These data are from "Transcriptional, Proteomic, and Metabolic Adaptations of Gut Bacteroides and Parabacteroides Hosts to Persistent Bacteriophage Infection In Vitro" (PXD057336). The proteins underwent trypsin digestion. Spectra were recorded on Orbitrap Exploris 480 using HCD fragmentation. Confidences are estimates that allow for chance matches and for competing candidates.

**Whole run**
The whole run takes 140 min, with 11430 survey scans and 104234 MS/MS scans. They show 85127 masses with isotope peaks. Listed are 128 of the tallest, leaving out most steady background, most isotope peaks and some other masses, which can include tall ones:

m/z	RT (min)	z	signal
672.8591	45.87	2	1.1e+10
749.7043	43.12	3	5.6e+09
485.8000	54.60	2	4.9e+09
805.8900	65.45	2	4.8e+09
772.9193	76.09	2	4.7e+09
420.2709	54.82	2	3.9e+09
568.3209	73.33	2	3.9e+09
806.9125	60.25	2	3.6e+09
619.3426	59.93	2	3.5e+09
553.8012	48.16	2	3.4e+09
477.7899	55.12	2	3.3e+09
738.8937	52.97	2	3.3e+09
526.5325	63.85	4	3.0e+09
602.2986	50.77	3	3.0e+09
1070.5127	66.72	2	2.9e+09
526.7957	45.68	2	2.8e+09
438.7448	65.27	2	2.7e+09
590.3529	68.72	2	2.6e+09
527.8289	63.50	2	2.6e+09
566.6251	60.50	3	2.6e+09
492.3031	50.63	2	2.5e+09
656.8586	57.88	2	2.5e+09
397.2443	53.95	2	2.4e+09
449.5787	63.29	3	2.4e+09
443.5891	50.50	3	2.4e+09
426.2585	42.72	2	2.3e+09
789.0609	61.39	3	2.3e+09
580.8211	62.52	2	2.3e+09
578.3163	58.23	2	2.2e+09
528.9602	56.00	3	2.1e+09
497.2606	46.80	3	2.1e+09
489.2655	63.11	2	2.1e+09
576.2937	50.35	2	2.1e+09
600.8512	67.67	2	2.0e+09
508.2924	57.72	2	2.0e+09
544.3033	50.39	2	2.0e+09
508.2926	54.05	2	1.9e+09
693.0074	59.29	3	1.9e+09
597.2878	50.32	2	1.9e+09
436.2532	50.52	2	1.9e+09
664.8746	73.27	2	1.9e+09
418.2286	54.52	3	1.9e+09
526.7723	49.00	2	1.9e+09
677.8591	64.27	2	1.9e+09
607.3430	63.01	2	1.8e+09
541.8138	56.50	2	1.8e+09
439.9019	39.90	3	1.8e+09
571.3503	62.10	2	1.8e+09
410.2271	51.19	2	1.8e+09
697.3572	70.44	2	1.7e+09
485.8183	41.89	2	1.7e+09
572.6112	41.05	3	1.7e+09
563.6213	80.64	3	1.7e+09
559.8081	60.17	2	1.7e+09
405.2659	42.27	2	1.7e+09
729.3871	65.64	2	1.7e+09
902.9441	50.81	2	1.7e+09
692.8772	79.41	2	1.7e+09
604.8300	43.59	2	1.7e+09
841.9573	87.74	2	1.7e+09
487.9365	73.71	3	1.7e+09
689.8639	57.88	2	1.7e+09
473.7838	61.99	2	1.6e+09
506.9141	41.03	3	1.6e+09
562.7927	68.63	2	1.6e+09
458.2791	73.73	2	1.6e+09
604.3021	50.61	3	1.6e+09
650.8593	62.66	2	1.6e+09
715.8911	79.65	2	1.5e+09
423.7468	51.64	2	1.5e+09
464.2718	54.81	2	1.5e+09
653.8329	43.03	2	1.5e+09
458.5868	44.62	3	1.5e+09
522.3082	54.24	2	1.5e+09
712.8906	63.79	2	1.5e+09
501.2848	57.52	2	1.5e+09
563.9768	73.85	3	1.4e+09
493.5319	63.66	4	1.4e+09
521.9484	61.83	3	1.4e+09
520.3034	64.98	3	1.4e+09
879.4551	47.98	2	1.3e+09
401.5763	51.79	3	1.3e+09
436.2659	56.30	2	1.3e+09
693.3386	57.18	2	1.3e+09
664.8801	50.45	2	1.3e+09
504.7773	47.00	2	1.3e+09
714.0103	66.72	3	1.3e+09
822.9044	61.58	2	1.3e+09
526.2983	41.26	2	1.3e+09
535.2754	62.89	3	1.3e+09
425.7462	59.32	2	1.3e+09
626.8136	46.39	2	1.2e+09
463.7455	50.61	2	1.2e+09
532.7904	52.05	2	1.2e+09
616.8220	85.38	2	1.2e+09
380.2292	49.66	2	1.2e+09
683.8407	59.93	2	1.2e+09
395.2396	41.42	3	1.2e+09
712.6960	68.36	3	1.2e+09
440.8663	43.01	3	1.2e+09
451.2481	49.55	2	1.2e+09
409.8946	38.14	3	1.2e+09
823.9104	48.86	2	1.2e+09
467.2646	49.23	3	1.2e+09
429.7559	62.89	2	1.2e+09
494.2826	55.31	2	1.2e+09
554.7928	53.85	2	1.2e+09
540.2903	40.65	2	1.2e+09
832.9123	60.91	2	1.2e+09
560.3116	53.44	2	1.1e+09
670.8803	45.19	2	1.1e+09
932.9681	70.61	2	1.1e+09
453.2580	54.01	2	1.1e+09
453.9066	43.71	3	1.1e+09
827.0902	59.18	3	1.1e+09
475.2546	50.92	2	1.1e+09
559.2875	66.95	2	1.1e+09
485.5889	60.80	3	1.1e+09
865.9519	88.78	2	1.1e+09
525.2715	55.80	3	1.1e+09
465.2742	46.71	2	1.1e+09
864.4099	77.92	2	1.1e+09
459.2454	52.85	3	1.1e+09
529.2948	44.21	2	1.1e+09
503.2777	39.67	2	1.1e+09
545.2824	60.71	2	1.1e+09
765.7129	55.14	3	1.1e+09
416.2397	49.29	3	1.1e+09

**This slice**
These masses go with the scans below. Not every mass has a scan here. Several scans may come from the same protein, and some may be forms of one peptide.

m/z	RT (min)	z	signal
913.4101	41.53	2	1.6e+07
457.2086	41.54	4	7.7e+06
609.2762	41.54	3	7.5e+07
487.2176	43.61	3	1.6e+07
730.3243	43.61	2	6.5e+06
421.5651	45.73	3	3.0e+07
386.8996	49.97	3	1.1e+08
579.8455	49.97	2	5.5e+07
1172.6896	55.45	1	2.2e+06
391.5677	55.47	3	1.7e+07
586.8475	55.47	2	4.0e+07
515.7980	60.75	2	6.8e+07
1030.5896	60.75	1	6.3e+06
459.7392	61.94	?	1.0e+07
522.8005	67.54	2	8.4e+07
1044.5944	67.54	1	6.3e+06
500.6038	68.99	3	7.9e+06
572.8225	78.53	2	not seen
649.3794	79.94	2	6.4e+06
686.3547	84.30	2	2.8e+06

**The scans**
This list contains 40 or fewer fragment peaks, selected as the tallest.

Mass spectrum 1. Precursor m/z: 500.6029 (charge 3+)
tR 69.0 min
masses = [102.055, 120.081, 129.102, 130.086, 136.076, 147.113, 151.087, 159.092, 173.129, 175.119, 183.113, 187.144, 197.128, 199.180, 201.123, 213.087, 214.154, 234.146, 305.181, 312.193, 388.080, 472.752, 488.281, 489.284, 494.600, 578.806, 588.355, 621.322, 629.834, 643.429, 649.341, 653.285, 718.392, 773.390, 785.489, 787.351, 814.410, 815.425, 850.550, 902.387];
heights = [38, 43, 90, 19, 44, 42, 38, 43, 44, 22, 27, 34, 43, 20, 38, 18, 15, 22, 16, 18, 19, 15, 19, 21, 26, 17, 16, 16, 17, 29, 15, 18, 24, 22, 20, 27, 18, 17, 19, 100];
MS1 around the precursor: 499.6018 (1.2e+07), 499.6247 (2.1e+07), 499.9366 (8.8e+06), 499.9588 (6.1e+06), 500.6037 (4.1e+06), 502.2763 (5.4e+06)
Assignments:
102.06,imm. E
129.10,y1-H2O
130.09,y1-NH3
147.11,y1
159.09,imm. W
214.15,a2
494.60,precursor-H2O 3+
621.32,y10-NH3 2+
629.83,y10 2+
643.43,y5
653.29,b6-H2O
Best match: QLNDEAWNLLRK - probable
Source protein: Periplasmic heavy metal sensor (DWX27_04430, A0A412PGW7, Bacteroides intestinalis)

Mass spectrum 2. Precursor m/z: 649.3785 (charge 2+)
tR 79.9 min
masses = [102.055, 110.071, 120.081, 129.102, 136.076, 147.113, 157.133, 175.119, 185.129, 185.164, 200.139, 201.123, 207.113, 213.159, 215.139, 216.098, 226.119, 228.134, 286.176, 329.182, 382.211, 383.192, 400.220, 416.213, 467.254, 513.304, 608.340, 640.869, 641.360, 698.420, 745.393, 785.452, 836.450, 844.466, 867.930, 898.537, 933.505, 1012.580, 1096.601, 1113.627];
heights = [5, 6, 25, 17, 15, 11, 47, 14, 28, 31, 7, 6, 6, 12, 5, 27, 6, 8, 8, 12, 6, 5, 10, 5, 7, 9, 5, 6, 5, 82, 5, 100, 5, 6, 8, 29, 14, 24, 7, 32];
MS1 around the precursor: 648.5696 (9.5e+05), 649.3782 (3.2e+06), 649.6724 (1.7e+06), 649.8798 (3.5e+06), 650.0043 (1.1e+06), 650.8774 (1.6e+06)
Assignments:
102.06,imm. E
157.13,a2
175.12,y1
185.13,b2
200.14,int(NL-CO)
201.12,int(LS)
215.14,int(IT)
216.10,int(TN)
228.13,int(NL)
286.18,b3
329.18,int(ITN)
382.21,b4-H2O
383.19,b4-NH3
400.22,b4
416.21,int(TNLS)
513.30,b5
640.87,precursor-NH3 2+
698.42,y6
785.45,y7
898.54,y8
1012.58,y9
1096.60,y10-NH3
1113.63,y10
Best match: AITNLSPAELIR - confident
Source protein: histidine kinase (EAJ06_23700, A0A4Q5GUZ0, Bacteroides intestinalis)

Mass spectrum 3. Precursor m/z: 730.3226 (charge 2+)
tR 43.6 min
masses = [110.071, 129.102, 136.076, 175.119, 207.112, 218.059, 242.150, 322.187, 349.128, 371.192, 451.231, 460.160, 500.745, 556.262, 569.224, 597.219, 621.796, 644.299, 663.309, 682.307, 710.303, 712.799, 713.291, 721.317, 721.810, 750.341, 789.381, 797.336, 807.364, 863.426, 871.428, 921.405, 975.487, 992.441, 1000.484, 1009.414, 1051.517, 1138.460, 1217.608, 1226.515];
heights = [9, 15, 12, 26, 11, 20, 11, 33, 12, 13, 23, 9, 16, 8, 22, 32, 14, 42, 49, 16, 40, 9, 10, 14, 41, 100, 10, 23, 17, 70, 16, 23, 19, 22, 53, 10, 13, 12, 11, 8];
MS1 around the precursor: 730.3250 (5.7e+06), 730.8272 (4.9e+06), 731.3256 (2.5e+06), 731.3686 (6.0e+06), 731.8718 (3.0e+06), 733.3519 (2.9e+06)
Assignments:
110.07,imm. H
175.12,y1
218.06,b2
322.19,y2
451.23,y3
460.16,b4
500.75,y8 2+
556.26,y9-NH3 2+
569.22,a5
597.22,b5
621.80,y10 2+
663.31,y5
682.31,a6
710.30,b6
721.32,precursor-H2O 2+
721.81,precursor-NH3 2+
750.34,y6
797.34,b7
863.43,y7
1000.48,y8
1009.41,b9
1138.46,b10
Best match: GC(cam)NQHLSPDEFR - confident
Source protein: Periplasmic heavy metal sensor (DWX27_04430, A0A412PGW7, Bacteroides intestinalis)

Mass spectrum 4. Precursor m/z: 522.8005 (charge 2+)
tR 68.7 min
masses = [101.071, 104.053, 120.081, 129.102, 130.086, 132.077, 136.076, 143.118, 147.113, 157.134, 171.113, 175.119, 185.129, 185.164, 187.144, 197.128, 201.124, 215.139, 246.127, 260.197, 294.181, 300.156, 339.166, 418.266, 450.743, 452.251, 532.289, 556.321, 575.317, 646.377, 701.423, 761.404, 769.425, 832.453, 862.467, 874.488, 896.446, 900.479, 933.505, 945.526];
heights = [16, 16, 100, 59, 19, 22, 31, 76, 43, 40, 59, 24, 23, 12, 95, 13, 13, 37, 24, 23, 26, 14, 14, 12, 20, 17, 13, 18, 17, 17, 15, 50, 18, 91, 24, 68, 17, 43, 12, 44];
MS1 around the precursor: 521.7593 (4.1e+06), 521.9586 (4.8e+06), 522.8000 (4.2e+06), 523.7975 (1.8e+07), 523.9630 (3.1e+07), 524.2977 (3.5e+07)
Assignments:
129.10,y1-H2O
130.09,y1-NH3
143.12,a2
147.11,y1
171.11,b2
300.16,int(ALD)
418.27,y4
646.38,y6
761.40,y7
874.49,y8
945.53,y9
Best match: VALDDIALSK - confident
Source protein: DNA helicase RecQ (recQ, A0A414L2N4, Bacteroides intestinalis)

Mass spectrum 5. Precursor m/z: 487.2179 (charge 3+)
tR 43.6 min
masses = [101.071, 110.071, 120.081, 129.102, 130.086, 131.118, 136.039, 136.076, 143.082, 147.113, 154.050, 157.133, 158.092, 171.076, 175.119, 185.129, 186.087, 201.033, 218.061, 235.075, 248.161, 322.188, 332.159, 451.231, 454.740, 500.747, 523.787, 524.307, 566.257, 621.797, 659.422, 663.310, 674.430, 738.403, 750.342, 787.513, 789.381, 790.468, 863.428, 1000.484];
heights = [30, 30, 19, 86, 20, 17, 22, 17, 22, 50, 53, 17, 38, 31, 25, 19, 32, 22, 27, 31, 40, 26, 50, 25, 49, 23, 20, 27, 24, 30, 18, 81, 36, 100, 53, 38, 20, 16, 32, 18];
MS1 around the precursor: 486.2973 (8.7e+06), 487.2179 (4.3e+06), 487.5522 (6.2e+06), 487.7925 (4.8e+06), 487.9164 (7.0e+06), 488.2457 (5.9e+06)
The same neutral mass as scan 3, at another charge and at about the same time. Shared peaks include that scan's y2, y3, y5, y6, y7, y8, y8 2+ and y10 2+.
Assignments:
101.07,imm. Q
110.07,imm. H
120.08,imm. F
158.09,y1-NH3
175.12,y1
218.06,b2
322.19,y2
332.16,y5 2+
451.23,y3
500.75,y8 2+
566.26,y4
621.80,y10 2+
663.31,y5
750.34,y6
863.43,y7
1000.48,y8
Best match: GC(cam)NQHLSPDEFR - confident
Source protein: Periplasmic heavy metal sensor (DWX27_04430, A0A412PGW7, Bacteroides intestinalis)

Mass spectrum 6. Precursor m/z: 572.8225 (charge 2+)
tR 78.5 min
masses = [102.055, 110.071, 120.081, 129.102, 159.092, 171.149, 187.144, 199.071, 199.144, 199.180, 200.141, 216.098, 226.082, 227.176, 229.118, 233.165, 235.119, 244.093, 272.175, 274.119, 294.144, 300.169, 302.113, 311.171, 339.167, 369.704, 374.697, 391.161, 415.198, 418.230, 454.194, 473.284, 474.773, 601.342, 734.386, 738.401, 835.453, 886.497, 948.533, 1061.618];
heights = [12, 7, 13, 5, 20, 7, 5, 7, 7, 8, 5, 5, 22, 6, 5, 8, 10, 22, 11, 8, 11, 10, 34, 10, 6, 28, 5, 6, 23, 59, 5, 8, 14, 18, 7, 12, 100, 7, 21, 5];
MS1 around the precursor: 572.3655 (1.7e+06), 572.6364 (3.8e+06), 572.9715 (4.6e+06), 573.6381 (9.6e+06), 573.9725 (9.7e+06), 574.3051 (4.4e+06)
Assignments: -
Best match: unidentified

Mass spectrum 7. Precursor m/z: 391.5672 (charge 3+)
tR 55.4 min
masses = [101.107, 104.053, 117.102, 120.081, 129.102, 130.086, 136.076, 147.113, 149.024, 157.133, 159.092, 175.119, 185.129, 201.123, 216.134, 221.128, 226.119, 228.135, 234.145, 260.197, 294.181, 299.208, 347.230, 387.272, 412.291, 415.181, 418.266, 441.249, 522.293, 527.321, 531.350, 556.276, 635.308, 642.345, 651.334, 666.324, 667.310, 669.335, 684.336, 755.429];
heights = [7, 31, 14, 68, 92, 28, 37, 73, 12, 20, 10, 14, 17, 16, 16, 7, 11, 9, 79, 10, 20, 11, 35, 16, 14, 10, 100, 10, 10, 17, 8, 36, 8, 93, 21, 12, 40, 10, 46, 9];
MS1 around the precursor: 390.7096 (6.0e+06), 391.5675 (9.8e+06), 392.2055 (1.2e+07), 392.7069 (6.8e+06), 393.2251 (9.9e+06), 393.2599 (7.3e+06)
Compared with scan 4, this peptide measures about 128.09 Da heavier. Shared peaks include that scan's y1 and y4. Shifted by that mass: scan 4's b2 to 299.21 (b3 here).
Assignments:
101.11,a1
129.10,y1-H2O
130.09,y1-NH3
147.11,y1
157.13,int(AL-CO)
185.13,int(AL)
201.12,y4-NH3 2+
216.13,y2-H2O
234.15,y2
299.21,b3
347.23,y3
412.29,b4
415.18,int(ALDD)
418.27,y4
527.32,b5
531.35,y5
642.35,b6
755.43,b7
Best match: KVALDDIALSK - confident
Source protein: DNA helicase RecQ (recQ, A0A414L2N4, Bacteroides intestinalis)

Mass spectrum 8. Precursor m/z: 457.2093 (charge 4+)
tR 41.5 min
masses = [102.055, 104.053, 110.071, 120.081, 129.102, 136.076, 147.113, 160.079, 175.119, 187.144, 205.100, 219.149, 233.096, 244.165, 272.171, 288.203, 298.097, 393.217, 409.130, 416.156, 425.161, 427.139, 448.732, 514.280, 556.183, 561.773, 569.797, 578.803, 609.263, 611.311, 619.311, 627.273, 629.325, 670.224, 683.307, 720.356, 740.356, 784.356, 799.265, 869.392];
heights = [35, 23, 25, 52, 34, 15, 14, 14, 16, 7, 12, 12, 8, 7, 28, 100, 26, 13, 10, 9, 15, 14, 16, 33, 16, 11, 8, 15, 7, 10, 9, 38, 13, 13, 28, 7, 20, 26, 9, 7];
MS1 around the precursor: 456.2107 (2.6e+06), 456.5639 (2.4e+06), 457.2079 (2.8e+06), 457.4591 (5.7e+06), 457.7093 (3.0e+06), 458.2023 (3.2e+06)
Assignments:
102.06,imm. E
110.07,imm. H
175.12,y1
288.20,y2
298.10,b2
393.22,y6 2+
409.13,b3-H2O
427.14,b3
448.73,y7-H2O 2+
514.28,y8 2+
556.18,b4
569.80,y9-H2O 2+
578.80,y9 2+
611.31,y5-H2O
629.33,y5
670.22,b5
799.27,b6
Best match: HC(cam)EENEIERPEDLR - confident
Source protein: DNA helicase RecQ (recQ, A0A414L2N4, Bacteroides intestinalis)

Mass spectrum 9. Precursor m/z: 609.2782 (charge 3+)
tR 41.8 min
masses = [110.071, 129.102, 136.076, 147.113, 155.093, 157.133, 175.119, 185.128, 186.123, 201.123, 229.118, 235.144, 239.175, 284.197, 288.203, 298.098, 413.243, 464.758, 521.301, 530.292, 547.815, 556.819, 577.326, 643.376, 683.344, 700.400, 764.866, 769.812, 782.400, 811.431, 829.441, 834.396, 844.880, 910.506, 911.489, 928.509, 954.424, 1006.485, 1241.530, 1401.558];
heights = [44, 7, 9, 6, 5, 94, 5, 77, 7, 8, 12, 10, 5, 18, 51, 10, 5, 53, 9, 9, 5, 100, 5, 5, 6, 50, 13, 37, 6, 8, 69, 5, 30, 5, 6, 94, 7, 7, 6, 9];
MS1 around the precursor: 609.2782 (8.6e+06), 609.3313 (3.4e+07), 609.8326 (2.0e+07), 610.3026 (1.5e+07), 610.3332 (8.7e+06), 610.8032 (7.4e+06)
Same neutral mass as scan 8, at another charge and at about the same time. The peaks in common include scan 8's b2, y1 and y2.
Assignments:
110.07,imm. H
175.12,y1
288.20,y2
298.10,b2
764.87,y12 2+
769.81,b12 2+
844.88,y13 2+
Best match: HC(cam)EENEIERPEDLR - probable
Source protein: DNA helicase RecQ (recQ, A0A414L2N4, Bacteroides intestinalis)

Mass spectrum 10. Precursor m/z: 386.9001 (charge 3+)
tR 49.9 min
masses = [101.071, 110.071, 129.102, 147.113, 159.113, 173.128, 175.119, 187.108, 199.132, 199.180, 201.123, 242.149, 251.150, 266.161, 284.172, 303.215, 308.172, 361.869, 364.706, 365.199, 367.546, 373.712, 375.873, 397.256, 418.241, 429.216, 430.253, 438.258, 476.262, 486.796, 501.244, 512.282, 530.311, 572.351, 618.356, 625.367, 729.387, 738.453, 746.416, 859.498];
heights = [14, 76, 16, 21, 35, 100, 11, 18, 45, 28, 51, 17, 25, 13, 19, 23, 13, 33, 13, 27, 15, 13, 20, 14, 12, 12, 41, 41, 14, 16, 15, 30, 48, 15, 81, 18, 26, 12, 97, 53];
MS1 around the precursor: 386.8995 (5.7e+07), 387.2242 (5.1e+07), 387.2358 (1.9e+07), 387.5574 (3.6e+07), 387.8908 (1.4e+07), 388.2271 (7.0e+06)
Assignments:
101.07,imm. Q
129.10,y1-H2O
147.11,y1
159.11,a2
173.13,int(SI-CO)
187.11,b2
201.12,int(SI)
242.15,int(IQ)
303.22,y2
364.71,y6-H2O 2+
365.20,y6-NH3 2+
373.71,y6 2+
418.24,y3
430.25,y7 2+
486.80,y8 2+
530.31,y9 2+
618.36,y5
729.39,y6-NH3
746.42,y6
859.50,y7
Best match: VSIIQSIDRK - confident
Source protein: DNA helicase RecQ (recQ, A0A414L2N4, Bacteroides intestinalis)
Probably co-isolated: NGIHIIDLHK [z=3] - y2 284.17, y3 397.26, y4 512.28, y5 625.37, y6 738.45

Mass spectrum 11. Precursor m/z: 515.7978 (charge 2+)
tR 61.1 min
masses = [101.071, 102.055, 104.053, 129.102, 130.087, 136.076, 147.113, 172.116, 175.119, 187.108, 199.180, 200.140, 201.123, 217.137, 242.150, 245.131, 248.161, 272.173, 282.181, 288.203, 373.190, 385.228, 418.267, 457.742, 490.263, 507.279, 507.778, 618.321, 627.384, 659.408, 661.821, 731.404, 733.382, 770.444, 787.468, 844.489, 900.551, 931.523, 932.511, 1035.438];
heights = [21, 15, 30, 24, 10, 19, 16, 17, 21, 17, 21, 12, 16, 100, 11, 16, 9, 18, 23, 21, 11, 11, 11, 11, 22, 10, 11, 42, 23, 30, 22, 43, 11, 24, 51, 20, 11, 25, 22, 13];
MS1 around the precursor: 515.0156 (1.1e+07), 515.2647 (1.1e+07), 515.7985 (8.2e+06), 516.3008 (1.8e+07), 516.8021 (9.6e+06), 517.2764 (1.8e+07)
Compared with scan 10, the neutral mass is about 128.10 Da lighter. Recurring here: scan 10's b2. Shifted by that mass: that scan's y2 to 175.12 (y1 here), y5 to 490.26 (y4 here), y6 to 618.32 (y5 here), y7 to 731.40 (y6 here).
Assignments:
101.07,imm. Q
175.12,y1
187.11,b2
282.18,b3-H2O
490.26,y4
618.32,y5
731.40,y6
844.49,y7
931.52,y8
Best match: VSIIQSIDR - confident
Source protein: DNA helicase RecQ (recQ, A0A414L2N4, Bacteroides intestinalis)

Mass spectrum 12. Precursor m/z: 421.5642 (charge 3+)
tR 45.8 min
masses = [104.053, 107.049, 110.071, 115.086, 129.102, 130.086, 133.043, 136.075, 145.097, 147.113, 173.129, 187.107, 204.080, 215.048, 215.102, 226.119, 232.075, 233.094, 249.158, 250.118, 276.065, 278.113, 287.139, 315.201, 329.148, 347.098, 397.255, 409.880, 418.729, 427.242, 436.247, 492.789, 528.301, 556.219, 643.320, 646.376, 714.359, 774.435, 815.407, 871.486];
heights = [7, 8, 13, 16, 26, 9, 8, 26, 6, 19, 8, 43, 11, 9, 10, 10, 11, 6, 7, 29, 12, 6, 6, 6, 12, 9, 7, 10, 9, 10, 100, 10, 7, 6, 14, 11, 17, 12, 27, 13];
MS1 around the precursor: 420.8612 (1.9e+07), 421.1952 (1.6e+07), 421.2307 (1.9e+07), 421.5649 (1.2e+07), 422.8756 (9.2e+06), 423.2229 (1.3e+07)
Assignments:
129.10,y1-H2O
130.09,y1-NH3
136.08,imm. Y
147.11,y1
226.12,int(PQ)
250.12,a2
278.11,b2
427.24,y7-H2O 2+
436.25,y7 2+
492.79,y8 2+
646.38,y5
774.44,y6
871.49,y7
Best match: NYLPQELKEK at M+1 - confident
Source protein: Uncharacterized protein (HMPREF2531_01255, A0A139LQJ7, Bacteroides intestinalis)

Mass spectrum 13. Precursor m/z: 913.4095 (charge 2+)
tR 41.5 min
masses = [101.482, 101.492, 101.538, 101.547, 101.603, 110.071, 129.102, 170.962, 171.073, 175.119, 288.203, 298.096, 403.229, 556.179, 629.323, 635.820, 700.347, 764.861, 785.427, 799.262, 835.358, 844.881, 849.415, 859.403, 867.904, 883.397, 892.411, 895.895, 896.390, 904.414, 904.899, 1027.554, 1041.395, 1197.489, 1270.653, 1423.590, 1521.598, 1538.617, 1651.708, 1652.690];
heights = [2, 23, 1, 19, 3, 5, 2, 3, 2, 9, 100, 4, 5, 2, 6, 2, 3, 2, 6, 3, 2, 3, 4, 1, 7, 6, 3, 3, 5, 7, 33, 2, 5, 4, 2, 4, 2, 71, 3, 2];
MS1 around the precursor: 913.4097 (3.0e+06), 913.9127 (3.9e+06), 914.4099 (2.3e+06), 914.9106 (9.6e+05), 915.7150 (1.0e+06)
The same neutral mass as scan 8, at another charge and at about the same time. Recurring here: scan 8's b2, b4, b6, y1, y2 and y5.
Assignments:
110.07,imm. H
175.12,y1
288.20,y2
298.10,b2
403.23,y3
556.18,b4
629.32,y5
635.82,y10 2+
700.35,y11 2+
764.86,y12 2+
785.43,y6
799.26,b6
844.88,y13 2+
904.41,precursor-H2O 2+
904.90,precursor-NH3 2+
1027.55,y8
1041.40,b8
1197.49,b9
1270.65,y10
1423.59,b11
1521.60,b12-NH3
1538.62,b12
1651.71,b13
Best match: HC(cam)EENEIERPEDLR - confident
Source protein: DNA helicase RecQ (recQ, A0A414L2N4, Bacteroides intestinalis)

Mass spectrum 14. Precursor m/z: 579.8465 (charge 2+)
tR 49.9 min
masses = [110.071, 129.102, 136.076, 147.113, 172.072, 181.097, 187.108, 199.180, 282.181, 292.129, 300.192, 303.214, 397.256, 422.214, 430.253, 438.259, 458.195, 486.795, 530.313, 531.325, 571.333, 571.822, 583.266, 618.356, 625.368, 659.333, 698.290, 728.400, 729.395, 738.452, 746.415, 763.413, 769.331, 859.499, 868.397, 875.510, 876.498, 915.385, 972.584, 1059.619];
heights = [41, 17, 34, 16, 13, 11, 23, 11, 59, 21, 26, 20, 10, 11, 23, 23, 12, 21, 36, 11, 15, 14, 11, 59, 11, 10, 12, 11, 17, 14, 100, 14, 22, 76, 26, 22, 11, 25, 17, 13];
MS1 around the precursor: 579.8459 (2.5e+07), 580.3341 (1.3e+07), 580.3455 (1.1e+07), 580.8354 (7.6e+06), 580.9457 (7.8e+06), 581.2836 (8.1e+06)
The same neutral mass as scan 10, in a different charge state and at about the same time. Shared peaks include that scan's y1, y2, y5, y6, y7, y7 2+, y8 2+ and y9 2+.
Assignments:
129.10,y1-H2O
147.11,y1
187.11,b2
282.18,b3-H2O
300.19,b3
303.21,y2
430.25,y7 2+
486.80,y8 2+
530.31,y9 2+
531.33,y4
571.33,precursor-NH3 2+
618.36,y5
728.40,y6-H2O
729.40,y6-NH3
746.42,y6
859.50,y7
972.58,y8
1059.62,y9
Best match: VSIIQSIDRK - confident
Source protein: DNA helicase RecQ (recQ, A0A414L2N4, Bacteroides intestinalis)
Probably co-isolated: NGIHIIDLHK [z=2] - b2 172.07, y3 397.26, b4 422.21, y5 625.37, y6 738.45, b7 763.41, y7 875.51, b8 876.50

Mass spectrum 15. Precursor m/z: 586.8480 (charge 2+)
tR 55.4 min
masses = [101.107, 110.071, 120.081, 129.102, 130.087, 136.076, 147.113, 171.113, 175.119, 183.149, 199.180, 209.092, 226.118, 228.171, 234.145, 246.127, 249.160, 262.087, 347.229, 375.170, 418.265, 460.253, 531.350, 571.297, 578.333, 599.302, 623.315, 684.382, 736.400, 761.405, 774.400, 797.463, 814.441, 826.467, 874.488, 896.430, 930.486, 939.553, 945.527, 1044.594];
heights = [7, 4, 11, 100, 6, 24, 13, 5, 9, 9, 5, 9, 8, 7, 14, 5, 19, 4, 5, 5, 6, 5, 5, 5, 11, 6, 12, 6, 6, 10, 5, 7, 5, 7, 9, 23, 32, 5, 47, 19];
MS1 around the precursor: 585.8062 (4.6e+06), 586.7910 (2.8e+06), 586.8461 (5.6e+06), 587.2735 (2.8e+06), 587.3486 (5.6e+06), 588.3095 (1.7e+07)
The same neutral mass as scan 7, at another charge and at about the same time. The peaks in common include that scan's y1, y2, y3, y4 and y5.
Assignments:
101.11,a1
129.10,y1-H2O
130.09,y1-NH3
147.11,y1
228.17,b2
234.15,y2
347.23,y3
418.27,y4
531.35,y5
578.33,precursor-NH3 2+
761.41,y7
826.47,b8
874.49,y8
939.55,b9
945.53,y9
1044.59,y10
Best match: KVALDDIALSK - confident
Source protein: DNA helicase RecQ (recQ, A0A414L2N4, Bacteroides intestinalis)
Probably co-isolated: YIC(cam)IYGGAQK [z=2] - y5 460.25, y6 623.32, y7 736.40, y8 896.43

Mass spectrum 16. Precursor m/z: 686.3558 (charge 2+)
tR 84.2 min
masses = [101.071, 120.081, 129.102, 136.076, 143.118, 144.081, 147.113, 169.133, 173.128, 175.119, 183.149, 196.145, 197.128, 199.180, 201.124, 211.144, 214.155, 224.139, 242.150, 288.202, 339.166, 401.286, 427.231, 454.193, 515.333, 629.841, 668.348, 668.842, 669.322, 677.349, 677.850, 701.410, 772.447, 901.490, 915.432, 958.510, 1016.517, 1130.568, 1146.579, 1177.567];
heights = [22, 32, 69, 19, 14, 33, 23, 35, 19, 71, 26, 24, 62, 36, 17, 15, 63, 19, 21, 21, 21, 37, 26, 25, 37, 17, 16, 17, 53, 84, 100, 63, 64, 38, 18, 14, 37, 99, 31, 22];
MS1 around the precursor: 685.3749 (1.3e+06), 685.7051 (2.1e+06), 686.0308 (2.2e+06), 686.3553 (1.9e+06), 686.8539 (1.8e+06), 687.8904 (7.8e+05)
Assignments:
101.07,a1
175.12,y1
214.16,a2
224.14,b2-H2O
242.15,b2
288.20,y2
339.17,b3-NH3
401.29,y3
454.19,b4-NH3
515.33,y4
677.35,precursor-H2O 2+
677.85,precursor-H2O 2+ 13C
701.41,y5
772.45,y6
901.49,y7
1016.52,y8
1130.57,y9
Best match: QLNDEAWNLLR - confident
Source protein: Periplasmic heavy metal sensor (DWX27_04430, A0A412PGW7, Bacteroides intestinalis)

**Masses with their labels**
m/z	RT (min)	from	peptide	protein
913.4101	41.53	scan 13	HC(cam)EENEIERPEDLR	recQ
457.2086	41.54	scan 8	HC(cam)EENEIERPEDLR	recQ
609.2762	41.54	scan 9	HC(cam)EENEIERPEDLR	recQ
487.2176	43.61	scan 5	GC(cam)NQHLSPDEFR	Periplasmic heavy metal sensor (A0A412PGW7)
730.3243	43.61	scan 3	GC(cam)NQHLSPDEFR	Periplasmic heavy metal sensor (A0A412PGW7)
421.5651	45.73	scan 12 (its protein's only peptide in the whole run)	NYLPQELKEK at M+1	Uncharacterized protein (A0A139LQJ7) (rests on one peptide)
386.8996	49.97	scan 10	VSIIQSIDRK	recQ
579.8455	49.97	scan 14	VSIIQSIDRK	recQ
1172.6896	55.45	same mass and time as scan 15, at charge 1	KVALDDIALSK	recQ
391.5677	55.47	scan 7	KVALDDIALSK	recQ
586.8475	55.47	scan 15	KVALDDIALSK	recQ
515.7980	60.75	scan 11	VSIIQSIDR	recQ
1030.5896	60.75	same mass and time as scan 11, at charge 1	VSIIQSIDR	recQ
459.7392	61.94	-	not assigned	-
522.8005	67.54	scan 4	VALDDIALSK	recQ
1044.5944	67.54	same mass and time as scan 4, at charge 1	VALDDIALSK	recQ
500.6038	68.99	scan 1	QLNDEAWNLLRK	Periplasmic heavy metal sensor (A0A412PGW7)
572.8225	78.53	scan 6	not assigned	-
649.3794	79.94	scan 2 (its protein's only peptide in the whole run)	AITNLSPAELIR	histidine kinase (A0A4Q5GUZ0) (rests on one peptide)
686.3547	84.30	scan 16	QLNDEAWNLLR	Periplasmic heavy metal sensor (A0A412PGW7)

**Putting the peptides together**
- Scans 1, 3, 5 and 16: 3 peptides of Periplasmic heavy metal sensor (DWX27_04430, A0A412PGW7, Bacteroides intestinalis). These scans cover residues 23-34 and 68-79 of its 157 residues.
- Scans 4, 7, 8, 9, 10, 11, 13, 14 and 15: 5 peptides of DNA helicase RecQ (recQ, A0A414L2N4, Bacteroides intestinalis). These scans cover residues 603-616 and 628-647 of its 727 residues.